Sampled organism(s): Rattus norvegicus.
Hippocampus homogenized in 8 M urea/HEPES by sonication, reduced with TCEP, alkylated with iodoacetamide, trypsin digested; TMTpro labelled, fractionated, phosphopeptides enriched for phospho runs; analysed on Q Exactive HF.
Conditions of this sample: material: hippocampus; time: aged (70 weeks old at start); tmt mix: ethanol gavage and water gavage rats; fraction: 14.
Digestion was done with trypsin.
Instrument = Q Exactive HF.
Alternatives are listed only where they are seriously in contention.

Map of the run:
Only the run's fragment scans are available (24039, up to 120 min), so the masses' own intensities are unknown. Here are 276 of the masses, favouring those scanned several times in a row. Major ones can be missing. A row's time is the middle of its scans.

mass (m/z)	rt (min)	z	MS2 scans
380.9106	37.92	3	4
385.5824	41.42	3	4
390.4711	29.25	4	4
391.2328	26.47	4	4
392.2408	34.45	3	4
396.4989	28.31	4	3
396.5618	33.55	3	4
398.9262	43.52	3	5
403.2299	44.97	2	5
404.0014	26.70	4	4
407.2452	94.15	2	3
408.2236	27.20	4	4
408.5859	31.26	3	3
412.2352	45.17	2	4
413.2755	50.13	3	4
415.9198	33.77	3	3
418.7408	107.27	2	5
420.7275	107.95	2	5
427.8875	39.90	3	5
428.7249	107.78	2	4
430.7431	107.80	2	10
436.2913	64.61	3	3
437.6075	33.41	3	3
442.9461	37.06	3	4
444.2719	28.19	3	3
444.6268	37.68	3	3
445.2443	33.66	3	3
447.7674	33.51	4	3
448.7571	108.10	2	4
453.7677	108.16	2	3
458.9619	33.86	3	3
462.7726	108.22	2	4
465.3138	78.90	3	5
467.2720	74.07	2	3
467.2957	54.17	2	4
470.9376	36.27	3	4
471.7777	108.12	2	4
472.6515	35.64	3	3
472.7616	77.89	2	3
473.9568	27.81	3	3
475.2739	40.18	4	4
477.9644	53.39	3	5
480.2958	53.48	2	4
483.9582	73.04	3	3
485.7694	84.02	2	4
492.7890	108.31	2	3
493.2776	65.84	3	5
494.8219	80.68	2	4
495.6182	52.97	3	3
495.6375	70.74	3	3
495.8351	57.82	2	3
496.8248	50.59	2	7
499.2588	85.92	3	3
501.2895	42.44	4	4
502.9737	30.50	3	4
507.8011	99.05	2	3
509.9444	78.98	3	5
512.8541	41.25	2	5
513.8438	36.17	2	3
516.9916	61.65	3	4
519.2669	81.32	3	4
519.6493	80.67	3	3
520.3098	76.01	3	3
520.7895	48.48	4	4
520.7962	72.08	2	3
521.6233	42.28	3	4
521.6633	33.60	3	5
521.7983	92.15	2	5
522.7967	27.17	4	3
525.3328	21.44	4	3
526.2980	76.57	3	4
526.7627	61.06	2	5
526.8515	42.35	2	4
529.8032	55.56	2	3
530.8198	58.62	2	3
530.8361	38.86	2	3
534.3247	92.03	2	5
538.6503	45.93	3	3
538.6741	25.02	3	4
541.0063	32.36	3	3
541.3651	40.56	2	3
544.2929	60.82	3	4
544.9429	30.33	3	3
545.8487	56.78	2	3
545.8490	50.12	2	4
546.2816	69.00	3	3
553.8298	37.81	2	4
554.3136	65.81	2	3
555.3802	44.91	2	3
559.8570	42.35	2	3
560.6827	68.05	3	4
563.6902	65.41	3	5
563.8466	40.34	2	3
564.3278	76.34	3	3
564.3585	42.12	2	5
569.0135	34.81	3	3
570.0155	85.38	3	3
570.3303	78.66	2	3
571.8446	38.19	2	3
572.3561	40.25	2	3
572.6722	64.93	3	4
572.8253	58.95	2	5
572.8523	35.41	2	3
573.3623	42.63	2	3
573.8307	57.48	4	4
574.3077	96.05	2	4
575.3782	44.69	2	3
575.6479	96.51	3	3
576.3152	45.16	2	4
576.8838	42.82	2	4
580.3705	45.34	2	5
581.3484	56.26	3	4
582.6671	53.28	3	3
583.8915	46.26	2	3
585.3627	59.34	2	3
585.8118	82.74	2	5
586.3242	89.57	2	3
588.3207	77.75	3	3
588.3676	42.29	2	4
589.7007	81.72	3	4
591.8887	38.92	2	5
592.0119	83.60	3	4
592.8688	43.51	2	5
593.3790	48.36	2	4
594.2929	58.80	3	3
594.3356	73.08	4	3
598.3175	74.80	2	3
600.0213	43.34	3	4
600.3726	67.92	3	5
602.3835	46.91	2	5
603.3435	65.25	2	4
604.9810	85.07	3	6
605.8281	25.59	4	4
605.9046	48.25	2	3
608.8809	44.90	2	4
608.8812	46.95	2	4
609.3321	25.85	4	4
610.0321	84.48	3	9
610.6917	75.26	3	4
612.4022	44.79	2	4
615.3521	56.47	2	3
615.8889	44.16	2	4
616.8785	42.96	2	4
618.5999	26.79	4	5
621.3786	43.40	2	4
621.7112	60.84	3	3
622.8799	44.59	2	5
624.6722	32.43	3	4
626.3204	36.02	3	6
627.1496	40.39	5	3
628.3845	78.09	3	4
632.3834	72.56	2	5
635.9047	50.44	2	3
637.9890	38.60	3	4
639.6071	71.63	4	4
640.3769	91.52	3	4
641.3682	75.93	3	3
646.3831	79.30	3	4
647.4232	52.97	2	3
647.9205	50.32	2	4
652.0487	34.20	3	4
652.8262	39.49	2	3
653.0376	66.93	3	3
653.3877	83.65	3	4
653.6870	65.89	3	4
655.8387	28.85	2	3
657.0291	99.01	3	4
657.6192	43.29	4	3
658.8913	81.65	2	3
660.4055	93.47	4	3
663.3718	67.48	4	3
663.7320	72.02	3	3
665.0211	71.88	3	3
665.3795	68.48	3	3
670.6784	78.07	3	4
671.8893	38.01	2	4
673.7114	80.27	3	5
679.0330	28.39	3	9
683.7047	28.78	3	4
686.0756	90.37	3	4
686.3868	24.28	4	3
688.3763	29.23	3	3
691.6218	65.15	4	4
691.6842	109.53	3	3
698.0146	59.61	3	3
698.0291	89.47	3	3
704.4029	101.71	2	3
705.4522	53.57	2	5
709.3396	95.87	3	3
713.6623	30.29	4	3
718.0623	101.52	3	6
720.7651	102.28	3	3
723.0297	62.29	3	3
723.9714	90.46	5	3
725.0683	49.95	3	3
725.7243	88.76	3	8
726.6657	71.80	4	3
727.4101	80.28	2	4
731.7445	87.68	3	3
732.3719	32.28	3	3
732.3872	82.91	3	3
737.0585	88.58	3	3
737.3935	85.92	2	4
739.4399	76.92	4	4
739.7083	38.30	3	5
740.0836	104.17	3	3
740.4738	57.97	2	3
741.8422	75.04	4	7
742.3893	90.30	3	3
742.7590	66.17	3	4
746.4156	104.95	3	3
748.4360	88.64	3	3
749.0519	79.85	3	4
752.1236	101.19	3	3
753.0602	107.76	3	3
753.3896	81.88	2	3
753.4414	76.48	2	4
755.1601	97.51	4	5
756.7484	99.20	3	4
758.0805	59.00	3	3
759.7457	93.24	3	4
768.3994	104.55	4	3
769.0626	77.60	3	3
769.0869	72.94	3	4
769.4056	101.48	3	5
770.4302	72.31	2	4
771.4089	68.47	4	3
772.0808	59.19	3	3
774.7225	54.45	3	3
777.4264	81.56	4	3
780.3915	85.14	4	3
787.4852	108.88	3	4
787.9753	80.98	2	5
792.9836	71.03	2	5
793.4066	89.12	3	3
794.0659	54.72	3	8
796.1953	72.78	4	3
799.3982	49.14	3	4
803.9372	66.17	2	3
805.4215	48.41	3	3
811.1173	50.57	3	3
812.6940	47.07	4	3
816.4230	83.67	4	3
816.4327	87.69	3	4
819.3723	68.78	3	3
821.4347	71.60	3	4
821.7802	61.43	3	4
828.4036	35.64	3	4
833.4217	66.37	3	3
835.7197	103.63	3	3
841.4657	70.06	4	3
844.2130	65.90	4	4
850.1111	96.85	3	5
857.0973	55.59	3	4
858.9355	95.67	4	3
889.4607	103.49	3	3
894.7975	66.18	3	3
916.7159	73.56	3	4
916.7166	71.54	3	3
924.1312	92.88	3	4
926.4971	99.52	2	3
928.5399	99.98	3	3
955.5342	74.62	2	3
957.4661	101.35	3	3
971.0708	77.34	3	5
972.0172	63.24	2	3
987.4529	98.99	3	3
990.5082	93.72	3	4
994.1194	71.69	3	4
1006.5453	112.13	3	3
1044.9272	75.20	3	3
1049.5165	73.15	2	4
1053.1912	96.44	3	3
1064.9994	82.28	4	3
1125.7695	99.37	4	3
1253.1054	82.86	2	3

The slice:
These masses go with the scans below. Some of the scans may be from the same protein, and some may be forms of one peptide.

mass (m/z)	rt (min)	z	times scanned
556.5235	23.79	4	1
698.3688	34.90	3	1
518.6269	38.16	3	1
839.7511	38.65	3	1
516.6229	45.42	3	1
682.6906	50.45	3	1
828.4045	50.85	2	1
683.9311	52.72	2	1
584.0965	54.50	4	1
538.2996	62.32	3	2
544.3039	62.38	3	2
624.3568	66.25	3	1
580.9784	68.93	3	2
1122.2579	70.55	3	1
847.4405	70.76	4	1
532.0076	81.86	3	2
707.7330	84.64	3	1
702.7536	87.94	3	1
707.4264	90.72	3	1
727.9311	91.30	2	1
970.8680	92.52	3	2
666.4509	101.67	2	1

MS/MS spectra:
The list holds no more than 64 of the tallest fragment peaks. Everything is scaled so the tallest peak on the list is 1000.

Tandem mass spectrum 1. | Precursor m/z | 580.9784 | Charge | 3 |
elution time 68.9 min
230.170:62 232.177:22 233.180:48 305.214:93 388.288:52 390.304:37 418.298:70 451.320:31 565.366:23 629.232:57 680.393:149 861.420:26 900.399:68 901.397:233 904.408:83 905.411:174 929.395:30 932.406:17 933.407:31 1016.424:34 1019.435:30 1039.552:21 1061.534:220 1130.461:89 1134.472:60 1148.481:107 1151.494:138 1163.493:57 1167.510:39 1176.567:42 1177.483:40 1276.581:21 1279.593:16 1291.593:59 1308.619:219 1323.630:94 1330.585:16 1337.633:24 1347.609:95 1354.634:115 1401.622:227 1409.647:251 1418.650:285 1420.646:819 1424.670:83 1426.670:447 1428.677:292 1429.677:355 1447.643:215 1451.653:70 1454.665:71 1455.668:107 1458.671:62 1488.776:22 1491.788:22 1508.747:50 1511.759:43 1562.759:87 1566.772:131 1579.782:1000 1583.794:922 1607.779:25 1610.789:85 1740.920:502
Plausible peptides: unknown

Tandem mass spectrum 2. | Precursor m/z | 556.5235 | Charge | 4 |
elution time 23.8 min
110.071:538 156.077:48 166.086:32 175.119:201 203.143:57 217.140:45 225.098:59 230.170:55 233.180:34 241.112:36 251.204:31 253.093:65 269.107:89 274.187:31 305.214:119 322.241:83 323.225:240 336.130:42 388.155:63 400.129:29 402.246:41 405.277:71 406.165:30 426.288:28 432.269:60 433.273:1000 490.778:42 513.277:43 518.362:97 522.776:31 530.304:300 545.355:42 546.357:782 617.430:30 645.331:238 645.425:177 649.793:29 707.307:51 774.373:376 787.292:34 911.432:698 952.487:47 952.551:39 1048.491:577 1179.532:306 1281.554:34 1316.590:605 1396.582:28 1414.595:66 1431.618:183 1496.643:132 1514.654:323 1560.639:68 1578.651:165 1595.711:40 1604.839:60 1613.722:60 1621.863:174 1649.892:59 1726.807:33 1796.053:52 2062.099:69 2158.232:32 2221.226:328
Plausible peptides:
1. (tmtpro)-QLVM(ox)N(deam)HMHHEDQQVR, probability 95%
Interpreted peaks: imm H at 110.071 | y1 at 175.119 | internal N(deam)H-CO at 225.098 | internal HM-CO at 241.112 | internal N(deam)H at 253.093 | internal HM at 269.107 | y2 at 274.187 | whole tag at 305.214 | internal M(ox)N(deam)H at 400.129 | y3 at 402.246 | a1 at 405.277 | internal HMH at 406.165 | b1 at 433.273 | y4-NH3 at 513.277 | a2 at 518.362 | b6²⁺ at 522.776 | y4 at 530.304 | b2 at 546.357 | a3 at 617.430 | y5 at 645.331 | b3 at 645.425 | y10-H2O²⁺ at 649.793 | y11-H2O²⁺ at 707.307 | y6 at 774.373 | y7 at 911.432 | y8 at 1048.491 | y9 at 1179.532 | y10 at 1316.590 | y11-NH3 at 1414.595 | y11 at 1431.618 | y12-CH4SO at 1514.654 | y12-H2O at 1560.639 | y12 at 1578.651 | y13-CH4SO at 1613.722 | y14-CH4SO at 1726.807

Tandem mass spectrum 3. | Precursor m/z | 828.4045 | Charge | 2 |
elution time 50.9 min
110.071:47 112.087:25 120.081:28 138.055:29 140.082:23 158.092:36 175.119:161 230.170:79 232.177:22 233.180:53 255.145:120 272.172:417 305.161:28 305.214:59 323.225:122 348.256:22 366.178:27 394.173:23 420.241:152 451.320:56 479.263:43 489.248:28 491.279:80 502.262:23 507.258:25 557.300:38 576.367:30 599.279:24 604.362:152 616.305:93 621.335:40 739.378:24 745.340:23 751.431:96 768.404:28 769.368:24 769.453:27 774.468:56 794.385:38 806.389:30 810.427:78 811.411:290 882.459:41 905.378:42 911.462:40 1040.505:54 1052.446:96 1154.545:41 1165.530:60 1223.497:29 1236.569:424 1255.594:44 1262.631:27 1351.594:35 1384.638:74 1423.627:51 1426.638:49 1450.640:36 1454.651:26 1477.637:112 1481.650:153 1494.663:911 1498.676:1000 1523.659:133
Plausible peptides:
1. (tmtpro)-DAIFC(cam)ENTEPR, probability 99%
Interpreted peaks: imm R-NH3 at 112.087 | imm F at 120.081 | y1-NH3 at 158.092 | y1 at 175.119 | y2-NH3 at 255.145 | y2 at 272.172 | whole tag at 305.214 | b1 at 420.241 | b2 at 491.279 | y4 at 502.262 | a3 at 576.367 | y5-NH3 at 599.279 | b3 at 604.362 | y5 at 616.305 | y6 at 745.340 | b4 at 751.431 | y7 at 905.378 | b5 at 911.462 | b6 at 1040.505 | y8 at 1052.446 | b7 at 1154.545 | y9 at 1165.530 | y10 at 1236.569 | b8 at 1255.594 | b9 at 1384.638

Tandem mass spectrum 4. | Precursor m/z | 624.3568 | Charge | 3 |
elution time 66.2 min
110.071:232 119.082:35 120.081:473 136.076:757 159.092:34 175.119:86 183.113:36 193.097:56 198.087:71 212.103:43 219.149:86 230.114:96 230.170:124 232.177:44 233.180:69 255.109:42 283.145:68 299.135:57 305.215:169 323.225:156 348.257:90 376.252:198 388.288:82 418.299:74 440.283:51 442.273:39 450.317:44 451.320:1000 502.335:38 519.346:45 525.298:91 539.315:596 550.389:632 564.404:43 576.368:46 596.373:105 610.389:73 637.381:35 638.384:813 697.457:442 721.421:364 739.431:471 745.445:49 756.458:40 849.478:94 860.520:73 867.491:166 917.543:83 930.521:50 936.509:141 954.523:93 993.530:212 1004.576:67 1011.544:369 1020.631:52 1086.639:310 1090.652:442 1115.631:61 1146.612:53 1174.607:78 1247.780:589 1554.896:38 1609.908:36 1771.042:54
Plausible peptides:
1. (tmtpro)-AYVTQSGYFVK(tmtpro), probability 99%
Interpreted peaks: imm F at 120.081 | imm Y at 136.076 | internal TQ-H2O at 212.103 | internal TQ at 230.114 | whole tag at 305.215 | a1 at 348.257 | b1 at 376.252 | y1 at 451.320 | b2 at 539.315 | y2 at 550.389 | a3 at 610.389 | b3 at 638.384 | y3 at 697.457 | b4-H2O at 721.421 | b4 at 739.431 | b5-H2O at 849.478 | y4 at 860.520 | b5 at 867.491 | y5 at 917.543 | b6-H2O at 936.509 | b6 at 954.523 | b7-H2O at 993.530 | y6 at 1004.576 | b7 at 1011.544 | a8 at 1146.612 | b8 at 1174.607

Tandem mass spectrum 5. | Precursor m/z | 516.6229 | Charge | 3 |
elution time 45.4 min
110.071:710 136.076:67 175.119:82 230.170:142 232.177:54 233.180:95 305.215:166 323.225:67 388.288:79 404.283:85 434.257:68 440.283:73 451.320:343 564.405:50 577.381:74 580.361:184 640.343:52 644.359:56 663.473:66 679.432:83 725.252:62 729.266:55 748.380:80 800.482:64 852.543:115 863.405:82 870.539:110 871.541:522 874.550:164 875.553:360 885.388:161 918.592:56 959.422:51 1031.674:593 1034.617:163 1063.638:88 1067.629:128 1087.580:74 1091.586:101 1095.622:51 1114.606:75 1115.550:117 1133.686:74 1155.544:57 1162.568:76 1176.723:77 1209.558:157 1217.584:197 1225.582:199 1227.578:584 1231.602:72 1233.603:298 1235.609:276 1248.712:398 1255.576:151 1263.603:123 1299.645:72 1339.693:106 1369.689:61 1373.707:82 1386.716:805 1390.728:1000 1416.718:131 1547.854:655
Plausible peptides:
1. (tmtpro)-EAQDDLVK(tmtpro) with a sodium ion in place of a proton (+21.982 Da) (unlocalised), probability 40%
2. anything else, probability 60%
Interpreted peaks: whole tag at 305.215 | b1 at 434.257 | y1 at 451.320 | y3 at 663.473 | b4 at 748.380 | y4 at 800.482 | b5 at 885.388 | y7 at 1114.606 | parent at 1547.854

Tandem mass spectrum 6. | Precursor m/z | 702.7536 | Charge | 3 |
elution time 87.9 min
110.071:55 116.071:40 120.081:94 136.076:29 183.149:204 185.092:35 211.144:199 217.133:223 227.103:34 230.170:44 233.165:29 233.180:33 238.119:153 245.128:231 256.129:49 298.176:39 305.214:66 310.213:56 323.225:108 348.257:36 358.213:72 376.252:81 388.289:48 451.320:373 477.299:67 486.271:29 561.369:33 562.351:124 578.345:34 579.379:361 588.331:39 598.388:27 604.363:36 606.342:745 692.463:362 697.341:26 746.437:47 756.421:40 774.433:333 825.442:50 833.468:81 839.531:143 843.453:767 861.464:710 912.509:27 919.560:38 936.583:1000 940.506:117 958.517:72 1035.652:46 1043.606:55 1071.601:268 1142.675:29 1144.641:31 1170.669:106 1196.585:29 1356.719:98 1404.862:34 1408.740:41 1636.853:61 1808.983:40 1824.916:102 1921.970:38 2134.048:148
Plausible peptides:
1. (tmtpro)-ATEPASPLVPFLQK(tmtpro), probability 99%
Interpreted peaks: imm F at 120.081 | internal PL-CO at 183.149 | internal SP at 185.092 | internal PL at 211.144 | internal PF-CO at 217.133 | internal EP at 227.103 | internal PAS-H2O at 238.119 | internal PF at 245.128 | internal PAS at 256.129 | internal SPL at 298.176 | whole tag at 305.214 | internal PLV at 310.213 | a1 at 348.257 | internal PFL at 358.213 | b1 at 376.252 | y1 at 451.320 | b2 at 477.299 | internal PFLQ at 486.271 | y2-H2O at 561.369 | y2-NH3 at 562.351 | a3 at 578.345 | y2 at 579.379 | b3-H2O at 588.331 | b3 at 606.342 | y3 at 692.463 | a5 at 746.437 | b5-H2O at 756.421 | b5 at 774.433 | a6 at 833.468 | y4 at 839.531 | b6-H2O at 843.453 | b6 at 861.464 | y5-NH3 at 919.560 | y5 at 936.583 | b7-H2O at 940.506 | b7 at 958.517 | y6 at 1035.652 | a8 at 1043.606 | b8 at 1071.601 | a9 at 1142.675 | b9 at 1170.669

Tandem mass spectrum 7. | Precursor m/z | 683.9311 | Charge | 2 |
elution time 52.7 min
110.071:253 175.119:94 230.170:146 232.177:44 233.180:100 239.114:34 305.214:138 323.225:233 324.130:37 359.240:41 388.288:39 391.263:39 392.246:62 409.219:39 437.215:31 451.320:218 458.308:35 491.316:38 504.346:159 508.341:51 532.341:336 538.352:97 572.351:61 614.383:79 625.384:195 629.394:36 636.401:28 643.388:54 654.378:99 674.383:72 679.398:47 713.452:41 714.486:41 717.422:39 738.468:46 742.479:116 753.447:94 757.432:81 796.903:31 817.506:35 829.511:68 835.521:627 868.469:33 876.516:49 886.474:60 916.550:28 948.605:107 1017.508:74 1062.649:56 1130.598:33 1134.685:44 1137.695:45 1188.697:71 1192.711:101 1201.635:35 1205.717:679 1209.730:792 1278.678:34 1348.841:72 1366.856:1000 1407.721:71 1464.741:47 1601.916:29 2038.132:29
Plausible peptides:
1. (tmtpro)-NLPLSSK(tmtpro), probability 99%
Interpreted peaks: whole tag at 305.214 | a1 at 391.263 | y1 at 451.320 | a2 at 504.346 | b2 at 532.341 | y2 at 538.352 | y3 at 625.384 | b3 at 629.394 | a4 at 714.486 | y4 at 738.468 | b4 at 742.479 | y5-H2O at 817.506 | b5 at 829.511 | y5 at 835.521 | b6 at 916.550 | y6 at 948.605 | parent at 1366.856

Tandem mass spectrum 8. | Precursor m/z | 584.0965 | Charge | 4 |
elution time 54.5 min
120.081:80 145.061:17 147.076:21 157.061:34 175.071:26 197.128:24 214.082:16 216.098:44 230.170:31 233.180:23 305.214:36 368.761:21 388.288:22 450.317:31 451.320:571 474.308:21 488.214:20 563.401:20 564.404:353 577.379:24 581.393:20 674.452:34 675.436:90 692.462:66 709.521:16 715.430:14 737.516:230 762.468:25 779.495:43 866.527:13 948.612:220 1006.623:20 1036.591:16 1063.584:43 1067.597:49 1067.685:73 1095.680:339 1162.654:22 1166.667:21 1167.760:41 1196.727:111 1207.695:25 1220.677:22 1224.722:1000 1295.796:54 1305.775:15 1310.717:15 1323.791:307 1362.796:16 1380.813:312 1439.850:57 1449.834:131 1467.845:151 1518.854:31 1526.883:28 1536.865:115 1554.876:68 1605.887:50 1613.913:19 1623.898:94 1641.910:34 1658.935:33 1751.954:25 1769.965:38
Plausible peptides:
1. (tmtpro)-K(tmtpro)PNFEVGSSSQLK(tmtpro), probability 99%
Interpreted peaks: imm F at 120.081 | internal GS at 145.061 | internal SS-CO at 147.076 | internal SS-H2O at 157.061 | internal SS at 175.071 | internal SQ at 216.098 | whole tag at 305.214 | y1 at 451.320 | internal PNFE at 488.214 | y2 at 564.404 | y3-H2O at 674.452 | y3-NH3 at 675.436 | y3 at 692.462 | a1 at 709.521 | b1 at 737.516 | y4-NH3 at 762.468 | y4 at 779.495 | y5 at 866.527 | b3 at 948.612 | a4 at 1067.685 | b4 at 1095.680 | a5 at 1196.727 | b5-NH3 at 1207.695 | y9-H2O at 1220.677 | b5 at 1224.722 | a6 at 1295.796 | b6-H2O at 1305.775 | b6 at 1323.791 | b7-H2O at 1362.796 | b7 at 1380.813 | a8 at 1439.850 | b8-H2O at 1449.834 | b8 at 1467.845 | a9 at 1526.883 | b9-H2O at 1536.865 | b9 at 1554.876 | a10 at 1613.913 | b10-H2O at 1623.898 | b10 at 1641.910 | b11-H2O at 1751.954 | b11 at 1769.965

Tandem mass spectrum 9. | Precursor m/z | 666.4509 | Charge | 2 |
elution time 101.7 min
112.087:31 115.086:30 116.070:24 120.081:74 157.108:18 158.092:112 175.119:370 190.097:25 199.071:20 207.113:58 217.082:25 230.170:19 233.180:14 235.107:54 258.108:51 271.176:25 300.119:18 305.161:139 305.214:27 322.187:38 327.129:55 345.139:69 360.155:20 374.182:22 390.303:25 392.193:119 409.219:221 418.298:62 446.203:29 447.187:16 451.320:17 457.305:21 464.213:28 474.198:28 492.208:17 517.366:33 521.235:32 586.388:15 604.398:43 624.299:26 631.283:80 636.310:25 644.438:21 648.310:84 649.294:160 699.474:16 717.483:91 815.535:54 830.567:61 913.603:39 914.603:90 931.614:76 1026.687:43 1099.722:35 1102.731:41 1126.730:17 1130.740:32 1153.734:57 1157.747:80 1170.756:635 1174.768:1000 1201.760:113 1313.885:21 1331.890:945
Plausible peptides:
1. (tmtpro)-LVSLITLLR, probability 99%
Interpreted peaks: imm R-NH3 at 112.087 | y1-H2O at 157.108 | y1-NH3 at 158.092 | y1 at 175.119 | y2-NH3 at 271.176 | whole tag at 305.214 | a1 at 390.303 | b1 at 418.298 | b2 at 517.366 | b3-H2O at 586.388 | b3 at 604.398 | b4-H2O at 699.474 | b4 at 717.483 | y7 at 815.535 | b5 at 830.567 | b6-H2O at 913.603 | y8 at 914.603 | b6 at 931.614 | b7-H2O at 1026.687 | parent at 1331.890

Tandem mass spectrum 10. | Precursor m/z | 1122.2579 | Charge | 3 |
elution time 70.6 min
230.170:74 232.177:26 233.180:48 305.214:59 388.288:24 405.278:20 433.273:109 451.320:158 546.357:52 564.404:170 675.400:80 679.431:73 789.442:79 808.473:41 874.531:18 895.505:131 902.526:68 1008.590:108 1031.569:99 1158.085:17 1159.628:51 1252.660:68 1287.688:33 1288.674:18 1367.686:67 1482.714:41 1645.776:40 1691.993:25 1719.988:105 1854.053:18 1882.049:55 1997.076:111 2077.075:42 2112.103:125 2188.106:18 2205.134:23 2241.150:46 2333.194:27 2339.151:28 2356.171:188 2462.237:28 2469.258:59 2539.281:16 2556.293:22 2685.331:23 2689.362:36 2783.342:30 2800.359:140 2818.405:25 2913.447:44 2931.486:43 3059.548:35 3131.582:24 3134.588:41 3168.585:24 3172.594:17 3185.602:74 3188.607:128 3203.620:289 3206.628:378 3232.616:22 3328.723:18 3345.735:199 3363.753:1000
Plausible peptides:
1. (tmtpro)-QLENLEQQK(tmtpro)YDDEDISEDIK(tmtpro), probability 99%
Interpreted peaks: whole tag at 305.214 | a1 at 405.278 | b1 at 433.273 | y1 at 451.320 | b2 at 546.357 | y2 at 564.404 | b3 at 675.400 | y3 at 679.431 | b4 at 789.442 | y4 at 808.473 | a5 at 874.531 | y5 at 895.505 | b5 at 902.526 | y6 at 1008.590 | b6 at 1031.569 | b7 at 1159.628 | y8 at 1252.660 | b8 at 1287.688 | y16²⁺ at 1288.674 | y9 at 1367.686 | y10 at 1482.714 | y11 at 1645.776 | a9 at 1691.993 | b9 at 1719.988 | b14-H2O at 2339.151 | b16-H2O at 2539.281 | b18-H2O at 2783.342

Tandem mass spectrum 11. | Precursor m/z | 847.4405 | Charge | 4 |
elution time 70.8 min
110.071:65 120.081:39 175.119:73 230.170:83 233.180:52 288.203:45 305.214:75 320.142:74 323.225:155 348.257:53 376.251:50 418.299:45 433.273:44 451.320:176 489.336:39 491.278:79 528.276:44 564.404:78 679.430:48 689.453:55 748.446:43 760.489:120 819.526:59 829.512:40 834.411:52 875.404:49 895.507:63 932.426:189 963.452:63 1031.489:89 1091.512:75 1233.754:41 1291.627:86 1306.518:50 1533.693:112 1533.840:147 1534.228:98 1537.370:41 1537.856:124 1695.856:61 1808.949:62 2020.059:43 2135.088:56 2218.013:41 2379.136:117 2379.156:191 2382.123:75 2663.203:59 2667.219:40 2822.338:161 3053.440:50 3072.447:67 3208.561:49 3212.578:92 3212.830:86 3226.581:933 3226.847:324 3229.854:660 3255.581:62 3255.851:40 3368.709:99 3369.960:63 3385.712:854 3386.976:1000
Plausible peptides:
1. (tmtpro)-QLENLEQQK(tmtpro)YDDEDISEDIK(tmtpro) and a sodium ion in place of a proton (+21.982 Da), position not fixed by the fragments, probability 40%
2. anything else, probability 60%
Interpreted peaks: whole tag at 305.214 | b1 at 433.273 | y1 at 451.320 | y2 at 564.404 | y3 at 679.430 | y5 at 895.507 | b11 at 2020.059 | b12 at 2135.088 | b14 at 2379.156

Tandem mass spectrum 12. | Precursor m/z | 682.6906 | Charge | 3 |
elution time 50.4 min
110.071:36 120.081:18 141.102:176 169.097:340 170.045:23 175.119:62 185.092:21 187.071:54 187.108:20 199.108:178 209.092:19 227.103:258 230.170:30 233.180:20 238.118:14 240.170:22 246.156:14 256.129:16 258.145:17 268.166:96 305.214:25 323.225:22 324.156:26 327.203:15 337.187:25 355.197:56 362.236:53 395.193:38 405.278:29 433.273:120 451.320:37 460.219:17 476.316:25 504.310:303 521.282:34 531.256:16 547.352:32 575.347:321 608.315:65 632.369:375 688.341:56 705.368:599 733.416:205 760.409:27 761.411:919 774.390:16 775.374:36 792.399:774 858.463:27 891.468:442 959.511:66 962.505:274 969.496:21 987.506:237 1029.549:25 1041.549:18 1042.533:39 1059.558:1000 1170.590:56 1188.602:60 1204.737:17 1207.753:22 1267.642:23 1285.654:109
Plausible peptides:
1. (tmtpro)-GAAAGEPEPAVSPSFQAR, probability 99%
Interpreted peaks: imm F at 120.081 | internal PA-CO at 141.102 | internal PA at 169.097 | y1 at 175.119 | internal SP at 185.092 | internal GE at 187.071 | internal VS at 187.108 | internal EP-CO at 199.108 | internal EP-H2O at 209.092 | internal EP at 227.103 | y2 at 246.156 | internal AVS at 258.145 | internal PAV at 268.166 | whole tag at 305.214 | internal PEP at 324.156 | internal PAVS at 355.197 | b1 at 362.236 | internal PEPA at 395.193 | a2 at 405.278 | b2 at 433.273 | internal PSFQ at 460.219 | a3 at 476.316 | b3 at 504.310 | y4 at 521.282 | internal PSFQA at 531.256 | a4 at 547.352 | b4 at 575.347 | y5 at 608.315 | b5 at 632.369 | y6-NH3 at 688.341 | y6 at 705.368 | a6 at 733.416 | b6 at 761.411 | y7-H2O at 774.390 | y7-NH3 at 775.374 | y7 at 792.399 | b7 at 858.463 | y8 at 891.468 | a8 at 959.511 | y9 at 962.505 | b8-H2O at 969.496 | b8 at 987.506 | y10-H2O at 1041.549 | y10-NH3 at 1042.533 | y10 at 1059.558 | y11-H2O at 1170.590 | y11 at 1188.602 | y12-H2O at 1267.642 | y12 at 1285.654

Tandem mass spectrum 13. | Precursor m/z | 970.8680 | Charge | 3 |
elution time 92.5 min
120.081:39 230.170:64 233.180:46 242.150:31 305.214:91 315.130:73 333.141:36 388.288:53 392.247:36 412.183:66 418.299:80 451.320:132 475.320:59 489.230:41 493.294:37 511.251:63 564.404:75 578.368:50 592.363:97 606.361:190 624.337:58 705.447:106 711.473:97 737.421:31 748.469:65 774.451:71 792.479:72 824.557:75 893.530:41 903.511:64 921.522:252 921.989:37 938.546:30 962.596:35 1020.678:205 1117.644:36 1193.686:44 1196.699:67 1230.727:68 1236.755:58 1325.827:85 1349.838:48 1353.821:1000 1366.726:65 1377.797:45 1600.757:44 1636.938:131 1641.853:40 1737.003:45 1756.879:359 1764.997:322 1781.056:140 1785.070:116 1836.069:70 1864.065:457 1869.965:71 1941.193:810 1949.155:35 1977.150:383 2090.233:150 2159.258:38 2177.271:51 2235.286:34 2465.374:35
Plausible peptides:
1. (tmtpro)-LGMPAFK(tmtpro)PGEQVLLSSSNLQDA, probability 99%
Interpreted peaks: imm F at 120.081 | internal LQ at 242.150 | whole tag at 305.214 | y3-H2O at 315.130 | y3 at 333.141 | internal PGEQ at 412.183 | b1 at 418.299 | b2 at 475.320 | internal PGEQV at 511.251 | a3 at 578.368 | b3 at 606.361 | internal PGEQVL at 624.337 | internal PAFK(tmtpro) at 748.469 | b5 at 774.451 | a6 at 893.530 | b6-H2O at 903.511 | b6 at 921.522 | a7 at 1325.827 | b7 at 1353.821 | b10 at 1636.938 | a11 at 1737.003 | b11 at 1764.997 | a12 at 1836.069 | b12 at 1864.065 | a13 at 1949.155 | b13 at 1977.150 | b14 at 2090.233 | b15-H2O at 2159.258 | b15 at 2177.271 | b18 at 2465.374

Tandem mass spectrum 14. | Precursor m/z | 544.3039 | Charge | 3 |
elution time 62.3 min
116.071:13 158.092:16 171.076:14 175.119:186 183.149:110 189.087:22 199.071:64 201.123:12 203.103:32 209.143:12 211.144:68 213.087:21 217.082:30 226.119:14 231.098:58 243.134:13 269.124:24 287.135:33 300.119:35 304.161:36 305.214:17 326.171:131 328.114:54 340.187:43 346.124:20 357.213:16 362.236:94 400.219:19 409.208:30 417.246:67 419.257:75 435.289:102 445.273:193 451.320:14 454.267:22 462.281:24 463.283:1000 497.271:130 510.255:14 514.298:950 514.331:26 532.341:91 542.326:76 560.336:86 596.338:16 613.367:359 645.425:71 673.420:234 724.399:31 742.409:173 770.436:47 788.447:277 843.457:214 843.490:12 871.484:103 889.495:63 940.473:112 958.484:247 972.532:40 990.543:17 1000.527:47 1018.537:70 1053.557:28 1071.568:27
Plausible peptides:
1. (tmtpro)-GTPLDTEVPLER, probability 99%
Interpreted peaks: y1-NH3 at 158.092 | y1 at 175.119 | internal PL-CO at 183.149 | internal DT-CO at 189.087 | internal DT-H2O at 199.071 | internal TE-CO at 203.103 | internal PL at 211.144 | internal TE-H2O at 213.087 | internal DT at 217.082 | internal TE at 231.098 | internal LE at 243.134 | y2-NH3 at 287.135 | y2 at 304.161 | whole tag at 305.214 | internal PLD at 326.171 | internal DTE-H2O at 328.114 | internal PLE at 340.187 | internal DTE at 346.124 | b1 at 362.236 | y3-NH3 at 400.219 | y3 at 417.246 | a2 at 435.289 | b2-H2O at 445.273 | b2 at 463.283 | y4-NH3 at 497.271 | y4 at 514.298 | a3 at 532.341 | b3-H2O at 542.326 | b3 at 560.336 | y5-NH3 at 596.338 | y5 at 613.367 | a4 at 645.425 | b4 at 673.420 | y6-H2O at 724.399 | y6 at 742.409 | b5-H2O at 770.436 | b5 at 788.447 | y7 at 843.457 | b6-H2O at 871.484 | b6 at 889.495 | y8-H2O at 940.473 | y8 at 958.484 | a7 at 990.543 | b7-H2O at 1000.527 | b7 at 1018.537 | y9-H2O at 1053.557 | y9 at 1071.568

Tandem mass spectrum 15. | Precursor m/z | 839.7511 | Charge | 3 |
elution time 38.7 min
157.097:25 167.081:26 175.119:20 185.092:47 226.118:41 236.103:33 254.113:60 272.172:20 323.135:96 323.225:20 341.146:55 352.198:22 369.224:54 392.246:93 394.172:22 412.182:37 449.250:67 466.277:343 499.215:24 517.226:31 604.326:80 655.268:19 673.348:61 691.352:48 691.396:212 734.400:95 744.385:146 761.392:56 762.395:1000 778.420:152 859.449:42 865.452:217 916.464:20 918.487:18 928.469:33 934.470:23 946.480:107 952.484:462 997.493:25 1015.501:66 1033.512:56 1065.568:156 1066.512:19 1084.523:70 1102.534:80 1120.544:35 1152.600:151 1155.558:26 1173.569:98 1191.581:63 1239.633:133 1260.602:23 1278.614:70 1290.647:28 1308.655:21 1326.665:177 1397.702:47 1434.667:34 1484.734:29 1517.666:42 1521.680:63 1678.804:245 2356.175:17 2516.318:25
Plausible peptides:
1. (tmtpro)-SPDSAPSSSASSSLSSSPQPPPR, probability 99%
Interpreted peaks: internal PS-CO at 157.097 | internal PS-H2O at 167.081 | y1 at 175.119 | internal PS at 185.092 | internal PQ at 226.118 | y2 at 272.172 | y3-NH3 at 352.198 | y3 at 369.224 | b1 at 392.246 | y4-NH3 at 449.250 | y4 at 466.277 | internal PSSSAS at 517.226 | b3 at 604.326 | b4-H2O at 673.348 | b4 at 691.352 | a5 at 734.400 | b5-H2O at 744.385 | y7-NH3 at 761.392 | b5 at 762.395 | y7 at 778.420 | b6 at 859.449 | y8 at 865.452 | a7 at 918.487 | b7-H2O at 928.469 | y9-H2O at 934.470 | b7 at 946.480 | y9 at 952.484 | b8-H2O at 1015.501 | b8 at 1033.512 | y10 at 1065.568 | b9-H2O at 1102.534 | b9 at 1120.544 | y11 at 1152.600 | b10-H2O at 1173.569 | b10 at 1191.581 | y12 at 1239.633 | b11-H2O at 1260.602 | b11 at 1278.614 | y13-H2O at 1308.655 | y13 at 1326.665 | y14 at 1397.702 | b13-H2O at 1434.667 | y15 at 1484.734

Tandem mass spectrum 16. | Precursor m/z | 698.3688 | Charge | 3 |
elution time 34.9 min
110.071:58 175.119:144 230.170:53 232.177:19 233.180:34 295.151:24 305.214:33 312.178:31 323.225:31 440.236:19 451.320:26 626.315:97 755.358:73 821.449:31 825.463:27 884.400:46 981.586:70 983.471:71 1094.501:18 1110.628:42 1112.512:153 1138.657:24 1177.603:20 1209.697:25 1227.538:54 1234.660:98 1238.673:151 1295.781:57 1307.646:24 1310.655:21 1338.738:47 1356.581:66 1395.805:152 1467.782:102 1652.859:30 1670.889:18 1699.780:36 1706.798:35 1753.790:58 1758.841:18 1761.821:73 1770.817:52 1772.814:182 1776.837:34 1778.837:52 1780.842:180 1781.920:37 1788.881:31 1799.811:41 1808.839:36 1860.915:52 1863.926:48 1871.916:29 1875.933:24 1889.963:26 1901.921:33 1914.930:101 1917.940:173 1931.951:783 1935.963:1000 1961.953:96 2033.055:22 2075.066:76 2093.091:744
Plausible peptides:
1. (tmtpro)-K(tmtpro)EDEVEEWQHR, probability 99%
Interpreted peaks: imm H at 110.071 | y1 at 175.119 | y2-NH3 at 295.151 | whole tag at 305.214 | y2 at 312.178 | y3 at 440.236 | y4 at 626.315 | y5 at 755.358 | y6 at 884.400 | b3 at 981.586 | y7 at 983.471 | y8-H2O at 1094.501 | b4 at 1110.628 | y8 at 1112.512 | b5 at 1209.697 | y9 at 1227.538 | b6 at 1338.738 | y10 at 1356.581 | b7 at 1467.782 | b9 at 1781.920 | parent at 2093.091

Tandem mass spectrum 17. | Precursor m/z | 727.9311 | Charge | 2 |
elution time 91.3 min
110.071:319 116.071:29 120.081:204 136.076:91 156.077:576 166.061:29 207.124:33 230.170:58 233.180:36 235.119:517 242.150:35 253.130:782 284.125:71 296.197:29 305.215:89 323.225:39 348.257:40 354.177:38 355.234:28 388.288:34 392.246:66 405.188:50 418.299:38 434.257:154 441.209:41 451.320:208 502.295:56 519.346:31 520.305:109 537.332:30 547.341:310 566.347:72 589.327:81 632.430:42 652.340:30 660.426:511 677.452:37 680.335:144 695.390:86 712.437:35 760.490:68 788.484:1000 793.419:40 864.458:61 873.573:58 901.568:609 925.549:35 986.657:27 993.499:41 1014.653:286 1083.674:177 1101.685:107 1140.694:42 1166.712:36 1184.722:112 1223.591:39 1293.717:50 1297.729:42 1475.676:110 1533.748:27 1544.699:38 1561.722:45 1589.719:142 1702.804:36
Plausible peptides:
1. (tmtpro)-ELLQLLSTPH, probability 99%
Interpreted peaks: imm H at 110.071 | y1 at 156.077 | y2-H2O at 235.119 | internal LQ at 242.150 | y2 at 253.130 | whole tag at 305.215 | y3 at 354.177 | internal LLQ at 355.234 | b1 at 434.257 | y4 at 441.209 | y9-H2O²⁺ at 502.295 | a2 at 519.346 | b2 at 547.341 | a3 at 632.430 | b3 at 660.426 | a4 at 760.490 | b4 at 788.484 | a5 at 873.573 | b5 at 901.568 | a6 at 986.657 | b6 at 1014.653 | b7-H2O at 1083.674 | b7 at 1101.685 | b8-H2O at 1184.722

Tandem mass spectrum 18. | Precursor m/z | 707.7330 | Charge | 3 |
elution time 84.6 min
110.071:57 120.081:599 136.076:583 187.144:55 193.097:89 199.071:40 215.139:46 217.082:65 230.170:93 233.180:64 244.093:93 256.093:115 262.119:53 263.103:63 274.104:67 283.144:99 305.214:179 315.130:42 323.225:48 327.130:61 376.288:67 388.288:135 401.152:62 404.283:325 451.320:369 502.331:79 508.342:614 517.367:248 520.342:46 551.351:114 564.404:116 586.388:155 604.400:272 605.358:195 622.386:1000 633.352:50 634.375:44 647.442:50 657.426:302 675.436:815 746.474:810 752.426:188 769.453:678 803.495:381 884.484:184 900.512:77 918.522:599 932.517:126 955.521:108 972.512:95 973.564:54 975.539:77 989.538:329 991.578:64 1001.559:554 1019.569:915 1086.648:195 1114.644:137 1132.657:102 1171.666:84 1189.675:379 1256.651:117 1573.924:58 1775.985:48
Plausible peptides:
1. (tmtpro)-VLSAAGDTLGYFNGK(tmtpro), probability 99%
Interpreted peaks: imm F at 120.081 | imm Y at 136.076 | internal TL-CO at 187.144 | internal DT-H2O at 199.071 | internal TL at 215.139 | internal DT at 217.082 | internal AGD at 244.093 | internal GDT-H2O at 256.093 | internal FN at 262.119 | internal GDT at 274.104 | whole tag at 305.214 | internal AAGD at 315.130 | a1 at 376.288 | b1 at 404.283 | y1 at 451.320 | y2 at 508.342 | b2 at 517.367 | b3-H2O at 586.388 | b3 at 604.400 | y3-NH3 at 605.358 | y3 at 622.386 | a4 at 647.442 | b4-H2O at 657.426 | b4 at 675.436 | b5 at 746.474 | y4-NH3 at 752.426 | y4 at 769.453 | b6 at 803.495 | b7-H2O at 900.512 | b7 at 918.522 | y5 at 932.517 | y6-NH3 at 972.512 | y6 at 989.538 | a8 at 991.578 | b8-H2O at 1001.559 | b8 at 1019.569 | b9-H2O at 1114.644 | b9 at 1132.657 | b10-H2O at 1171.666 | b10 at 1189.675

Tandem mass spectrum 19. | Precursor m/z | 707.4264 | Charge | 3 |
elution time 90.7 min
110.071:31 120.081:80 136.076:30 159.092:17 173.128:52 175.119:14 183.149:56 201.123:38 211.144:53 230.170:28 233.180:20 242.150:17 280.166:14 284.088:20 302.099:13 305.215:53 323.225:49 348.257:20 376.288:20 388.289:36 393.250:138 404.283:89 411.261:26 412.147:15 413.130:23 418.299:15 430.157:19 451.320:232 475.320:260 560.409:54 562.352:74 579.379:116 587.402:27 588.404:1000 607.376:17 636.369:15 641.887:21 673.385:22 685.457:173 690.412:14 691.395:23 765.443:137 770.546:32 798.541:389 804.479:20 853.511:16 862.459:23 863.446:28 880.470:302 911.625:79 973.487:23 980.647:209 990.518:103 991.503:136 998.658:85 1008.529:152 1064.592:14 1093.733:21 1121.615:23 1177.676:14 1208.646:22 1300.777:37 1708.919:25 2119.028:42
Plausible peptides:
1. (tmtpro)-VAIPLLSIQN(deam)GEQK(tmtpro) selected as M+1, probability 90%
Interpreted peaks: internal LS-CO at 173.128 | internal IP-CO at 183.149 | internal LS at 201.123 | internal IP at 211.144 | internal IQ at 242.150 | internal N(deam)GE-H2O at 284.088 | internal N(deam)GE at 302.099 | whole tag at 305.215 | a1 at 376.288 | b1 at 404.283 | internal PLLS at 411.261 | internal QN(deam)GE at 430.157 | y1 at 451.320 | b2 at 475.320 | a3 at 560.409 | y2-NH3 at 562.352 | y2 at 579.379 | b3 at 588.404 | b4 at 685.457 | y3-H2O at 690.412 | y3-NH3 at 691.395 | y4 at 765.443 | a5 at 770.546 | b5 at 798.541 | y5-H2O at 862.459 | y5-NH3 at 863.446 | y5 at 880.470 | b6 at 911.625 | b7-H2O at 980.647 | y6-H2O at 990.518 | y6-NH3 at 991.503 | b7 at 998.658 | y6 at 1008.529 | b8-H2O at 1093.733 | y7 at 1121.615 | y8 at 1208.646

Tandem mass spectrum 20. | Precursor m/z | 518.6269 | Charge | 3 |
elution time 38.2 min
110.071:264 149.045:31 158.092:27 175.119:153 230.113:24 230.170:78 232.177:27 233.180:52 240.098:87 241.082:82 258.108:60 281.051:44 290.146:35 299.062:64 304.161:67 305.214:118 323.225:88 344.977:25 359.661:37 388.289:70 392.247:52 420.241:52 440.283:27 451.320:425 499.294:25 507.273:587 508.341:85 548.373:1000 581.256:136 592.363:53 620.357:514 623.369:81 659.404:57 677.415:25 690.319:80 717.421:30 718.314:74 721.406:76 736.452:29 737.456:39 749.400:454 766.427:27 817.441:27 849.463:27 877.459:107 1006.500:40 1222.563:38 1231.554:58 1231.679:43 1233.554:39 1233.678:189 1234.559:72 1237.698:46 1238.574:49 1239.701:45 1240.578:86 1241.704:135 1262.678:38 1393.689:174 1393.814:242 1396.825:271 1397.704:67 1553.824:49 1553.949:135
Plausible peptides:
1. (tmtpro)-SDLEQEPK(tmtpro), probability 99%
Interpreted peaks: internal EQ-CO at 230.113 | internal EQ-H2O at 240.098 | internal EQ at 258.108 | whole tag at 305.214 | b1 at 392.247 | y1 at 451.320 | b2 at 507.273 | y2 at 548.373 | a3 at 592.363 | b3 at 620.357 | y3-H2O at 659.404 | y3 at 677.415 | a4 at 721.406 | b4 at 749.400 | a5 at 849.463 | b5 at 877.459 | b6 at 1006.500

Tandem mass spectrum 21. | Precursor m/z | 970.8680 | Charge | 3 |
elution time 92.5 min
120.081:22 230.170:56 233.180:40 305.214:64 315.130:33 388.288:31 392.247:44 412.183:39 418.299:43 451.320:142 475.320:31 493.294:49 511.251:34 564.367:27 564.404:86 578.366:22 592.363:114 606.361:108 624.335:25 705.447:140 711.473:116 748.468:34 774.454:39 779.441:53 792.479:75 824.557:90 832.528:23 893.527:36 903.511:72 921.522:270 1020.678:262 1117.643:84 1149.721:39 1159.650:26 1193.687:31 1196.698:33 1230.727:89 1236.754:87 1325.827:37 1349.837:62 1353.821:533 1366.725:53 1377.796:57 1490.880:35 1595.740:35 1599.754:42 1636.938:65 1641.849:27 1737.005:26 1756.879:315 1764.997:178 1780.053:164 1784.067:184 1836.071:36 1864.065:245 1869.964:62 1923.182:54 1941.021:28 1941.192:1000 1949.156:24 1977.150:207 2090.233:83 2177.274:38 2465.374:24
The same precursor as scan 13 and at about the same time. Recurring here: scan 13's b7, b10, b11, b12, b13, b14, b15 and b18.
Plausible peptides:
1. (tmtpro)-LGMPAFK(tmtpro)PGEQVLLSSSNLQDA, probability 99%
Interpreted peaks: imm F at 120.081 | whole tag at 305.214 | y3-H2O at 315.130 | internal PGEQ at 412.183 | b1 at 418.299 | b2 at 475.320 | internal PGEQV at 511.251 | a3 at 578.366 | b3 at 606.361 | internal PGEQVL at 624.335 | internal PAFK(tmtpro) at 748.468 | b5 at 774.454 | a6 at 893.527 | b6-H2O at 903.511 | b6 at 921.522 | a7 at 1325.827 | b7 at 1353.821 | b9-NH3 at 1490.880 | b10 at 1636.938 | a11 at 1737.005 | b11 at 1764.997 | a12 at 1836.071 | b12 at 1864.065 | a13 at 1949.156 | b13 at 1977.150 | b14 at 2090.233 | b15 at 2177.274 | b18 at 2465.374

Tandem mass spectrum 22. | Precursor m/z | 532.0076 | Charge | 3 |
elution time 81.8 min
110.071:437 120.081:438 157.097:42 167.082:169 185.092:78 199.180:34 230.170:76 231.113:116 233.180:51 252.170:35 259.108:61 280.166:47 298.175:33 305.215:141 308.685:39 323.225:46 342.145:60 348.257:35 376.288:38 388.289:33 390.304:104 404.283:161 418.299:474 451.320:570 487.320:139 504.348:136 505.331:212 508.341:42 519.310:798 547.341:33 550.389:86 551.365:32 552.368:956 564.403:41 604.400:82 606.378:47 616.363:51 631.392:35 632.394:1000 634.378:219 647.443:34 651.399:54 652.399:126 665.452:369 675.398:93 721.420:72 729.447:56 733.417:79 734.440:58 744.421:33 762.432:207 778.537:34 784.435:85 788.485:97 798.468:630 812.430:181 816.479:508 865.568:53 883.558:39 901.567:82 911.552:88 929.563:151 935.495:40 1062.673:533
Plausible peptides:
1. (tmtpro)-VDIPSIITK(tmtpro), probability 99%
Interpreted peaks: internal PS-CO at 157.097 | internal PS-H2O at 167.082 | internal PS at 185.092 | internal IPS-H2O at 280.166 | internal IPS at 298.175 | whole tag at 305.215 | a1 at 376.288 | b1 at 404.283 | y1 at 451.320 | b2 at 519.310 | y2 at 552.368 | a3 at 604.400 | b3 at 632.394 | y3-H2O at 647.443 | y3 at 665.452 | b4 at 729.447 | y4 at 778.537 | a5 at 788.485 | b5-H2O at 798.468 | b5 at 816.479 | y5 at 865.568 | a6 at 901.567 | b6-H2O at 911.552 | b6 at 929.563

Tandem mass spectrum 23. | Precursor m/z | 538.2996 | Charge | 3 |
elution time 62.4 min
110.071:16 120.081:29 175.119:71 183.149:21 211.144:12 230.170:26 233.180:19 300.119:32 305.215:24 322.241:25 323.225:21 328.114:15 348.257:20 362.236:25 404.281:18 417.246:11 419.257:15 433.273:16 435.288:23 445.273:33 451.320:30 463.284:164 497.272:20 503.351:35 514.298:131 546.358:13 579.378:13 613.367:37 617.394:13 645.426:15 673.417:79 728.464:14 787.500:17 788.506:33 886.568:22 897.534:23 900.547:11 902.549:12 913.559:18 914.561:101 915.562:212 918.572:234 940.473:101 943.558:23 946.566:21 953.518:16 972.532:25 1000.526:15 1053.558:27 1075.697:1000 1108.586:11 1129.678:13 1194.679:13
Against scan 14, this peptide measures about 18.01 Da lighter. Recurring here: that scan's b1, b2, b4, y1, y3, y4 and y5. Shifted by that mass: that scan's b7 to 1000.526, y8 to 940.473, y9 to 1053.558.
Plausible peptides:
1. (tmtpro)-GTPLDT(-h2o)EVPLER, probability 50%
2. (tmtpro)-GTPLDTE(-h2o)VPLER, probability 20%
3. (tmtpro)-GTPLD(-h2o)TEVPLER, probability 15%
Interpreted peaks (best match): y1 at 175.119 | whole tag at 305.215 | internal DT(-h2o)E at 328.114 | b1 at 362.236 | y3 at 417.246 | a2 at 435.288 | b2-H2O at 445.273 | b2 at 463.284 | y4-NH3 at 497.272 | y4 at 514.298 | y5 at 613.367 | a4 at 645.426 | b4 at 673.417 | y8 at 940.473 | a7 at 972.532 | b7 at 1000.526 | y9 at 1053.558

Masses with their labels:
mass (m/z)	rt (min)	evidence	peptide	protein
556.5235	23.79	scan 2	(tmtpro)-QLVM(ox)N(deam)HMHHEDQQVR	Atp6v1h
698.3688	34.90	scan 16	(tmtpro)-K(tmtpro)EDEVEEWQHR	Ezr
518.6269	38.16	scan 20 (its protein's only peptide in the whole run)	(tmtpro)-SDLEQEPK(tmtpro)	Ube3d (rests on one peptide)
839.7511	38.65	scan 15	(tmtpro)-SPDSAPSSSASSSLSSSPQPPPR	Mctp1
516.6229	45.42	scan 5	(tmtpro)-EAQDDLVK(tmtpro) with a sodium ion in place of a proton (+21.982 Da); the site is not settled (only a guess)	Ezr, if the peptide is right
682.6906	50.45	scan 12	(tmtpro)-GAAAGEPEPAVSPSFQAR	Mctp1
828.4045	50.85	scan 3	(tmtpro)-DAIFC(cam)ENTEPR	Snx14
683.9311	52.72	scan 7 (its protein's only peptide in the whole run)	(tmtpro)-NLPLSSK(tmtpro)	Zfp532 (rests on one peptide)
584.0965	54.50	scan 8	(tmtpro)-K(tmtpro)PNFEVGSSSQLK(tmtpro)	Ciapin1
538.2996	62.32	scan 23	(tmtpro)-GTPLDT(-h2o)EVPLER (site uncertain)	Pc
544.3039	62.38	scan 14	(tmtpro)-GTPLDTEVPLER	Pc
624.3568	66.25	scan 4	(tmtpro)-AYVTQSGYFVK(tmtpro)	Adprh
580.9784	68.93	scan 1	no label	-
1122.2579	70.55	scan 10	(tmtpro)-QLENLEQQK(tmtpro)YDDEDISEDIK(tmtpro)	Atp6v1h
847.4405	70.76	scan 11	(tmtpro)-QLENLEQQK(tmtpro)YDDEDISEDIK(tmtpro) + a sodium ion in place of a proton (+21.982 Da) (site open) (only a guess)	Atp6v1h, if the peptide is right
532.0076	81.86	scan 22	(tmtpro)-VDIPSIITK(tmtpro)	Snx14
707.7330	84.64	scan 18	(tmtpro)-VLSAAGDTLGYFNGK(tmtpro)	Adprh
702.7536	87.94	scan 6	(tmtpro)-ATEPASPLVPFLQK(tmtpro)	Snx14
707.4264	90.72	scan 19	(tmtpro)-VAIPLLSIQN(deam)GEQK(tmtpro) selected as M+1	Mctp1
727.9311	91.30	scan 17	(tmtpro)-ELLQLLSTPH	Mpp3
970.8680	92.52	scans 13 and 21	(tmtpro)-LGMPAFK(tmtpro)PGEQVLLSSSNLQDA	Ciapin1
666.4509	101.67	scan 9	(tmtpro)-LVSLITLLR	Snx14

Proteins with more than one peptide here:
- Scans 2 and 10: 2 peptides of V-type proton ATPase subunit H (Atp6v1h, A0A0G2K9J2). These scans cover residues 317-336 and 435-449 of its 483 residues. Scan 11 may belong here too.
- Scans 3, 6, 9 and 22: 4 peptides of Sorting nexin 14 (Snx14, A0A8I6AT69). These scans cover residues 211-219, 335-348 and 871-890 of its 1011 residues.
- Scans 4 and 18: 2 peptides of ADP-ribosylhydrolase ARH1 (Adprh, Q02589). These scans cover residues 14-28 and 209-219 of its 362 residues.
- Scans 8, 13 and 21: 2 peptides of Anamorsin (Ciapin1, Q5XID1). These scans cover residues 163-175 and 288-309 of its 309 residues.
- Scans 12, 15 and 19: 3 peptides of Multiple C2 and transmembrane domain-containing protein 1 (Mctp1, D4ABL6). These scans cover residues 5-22, 147-169 and 654-667 of its 946 residues.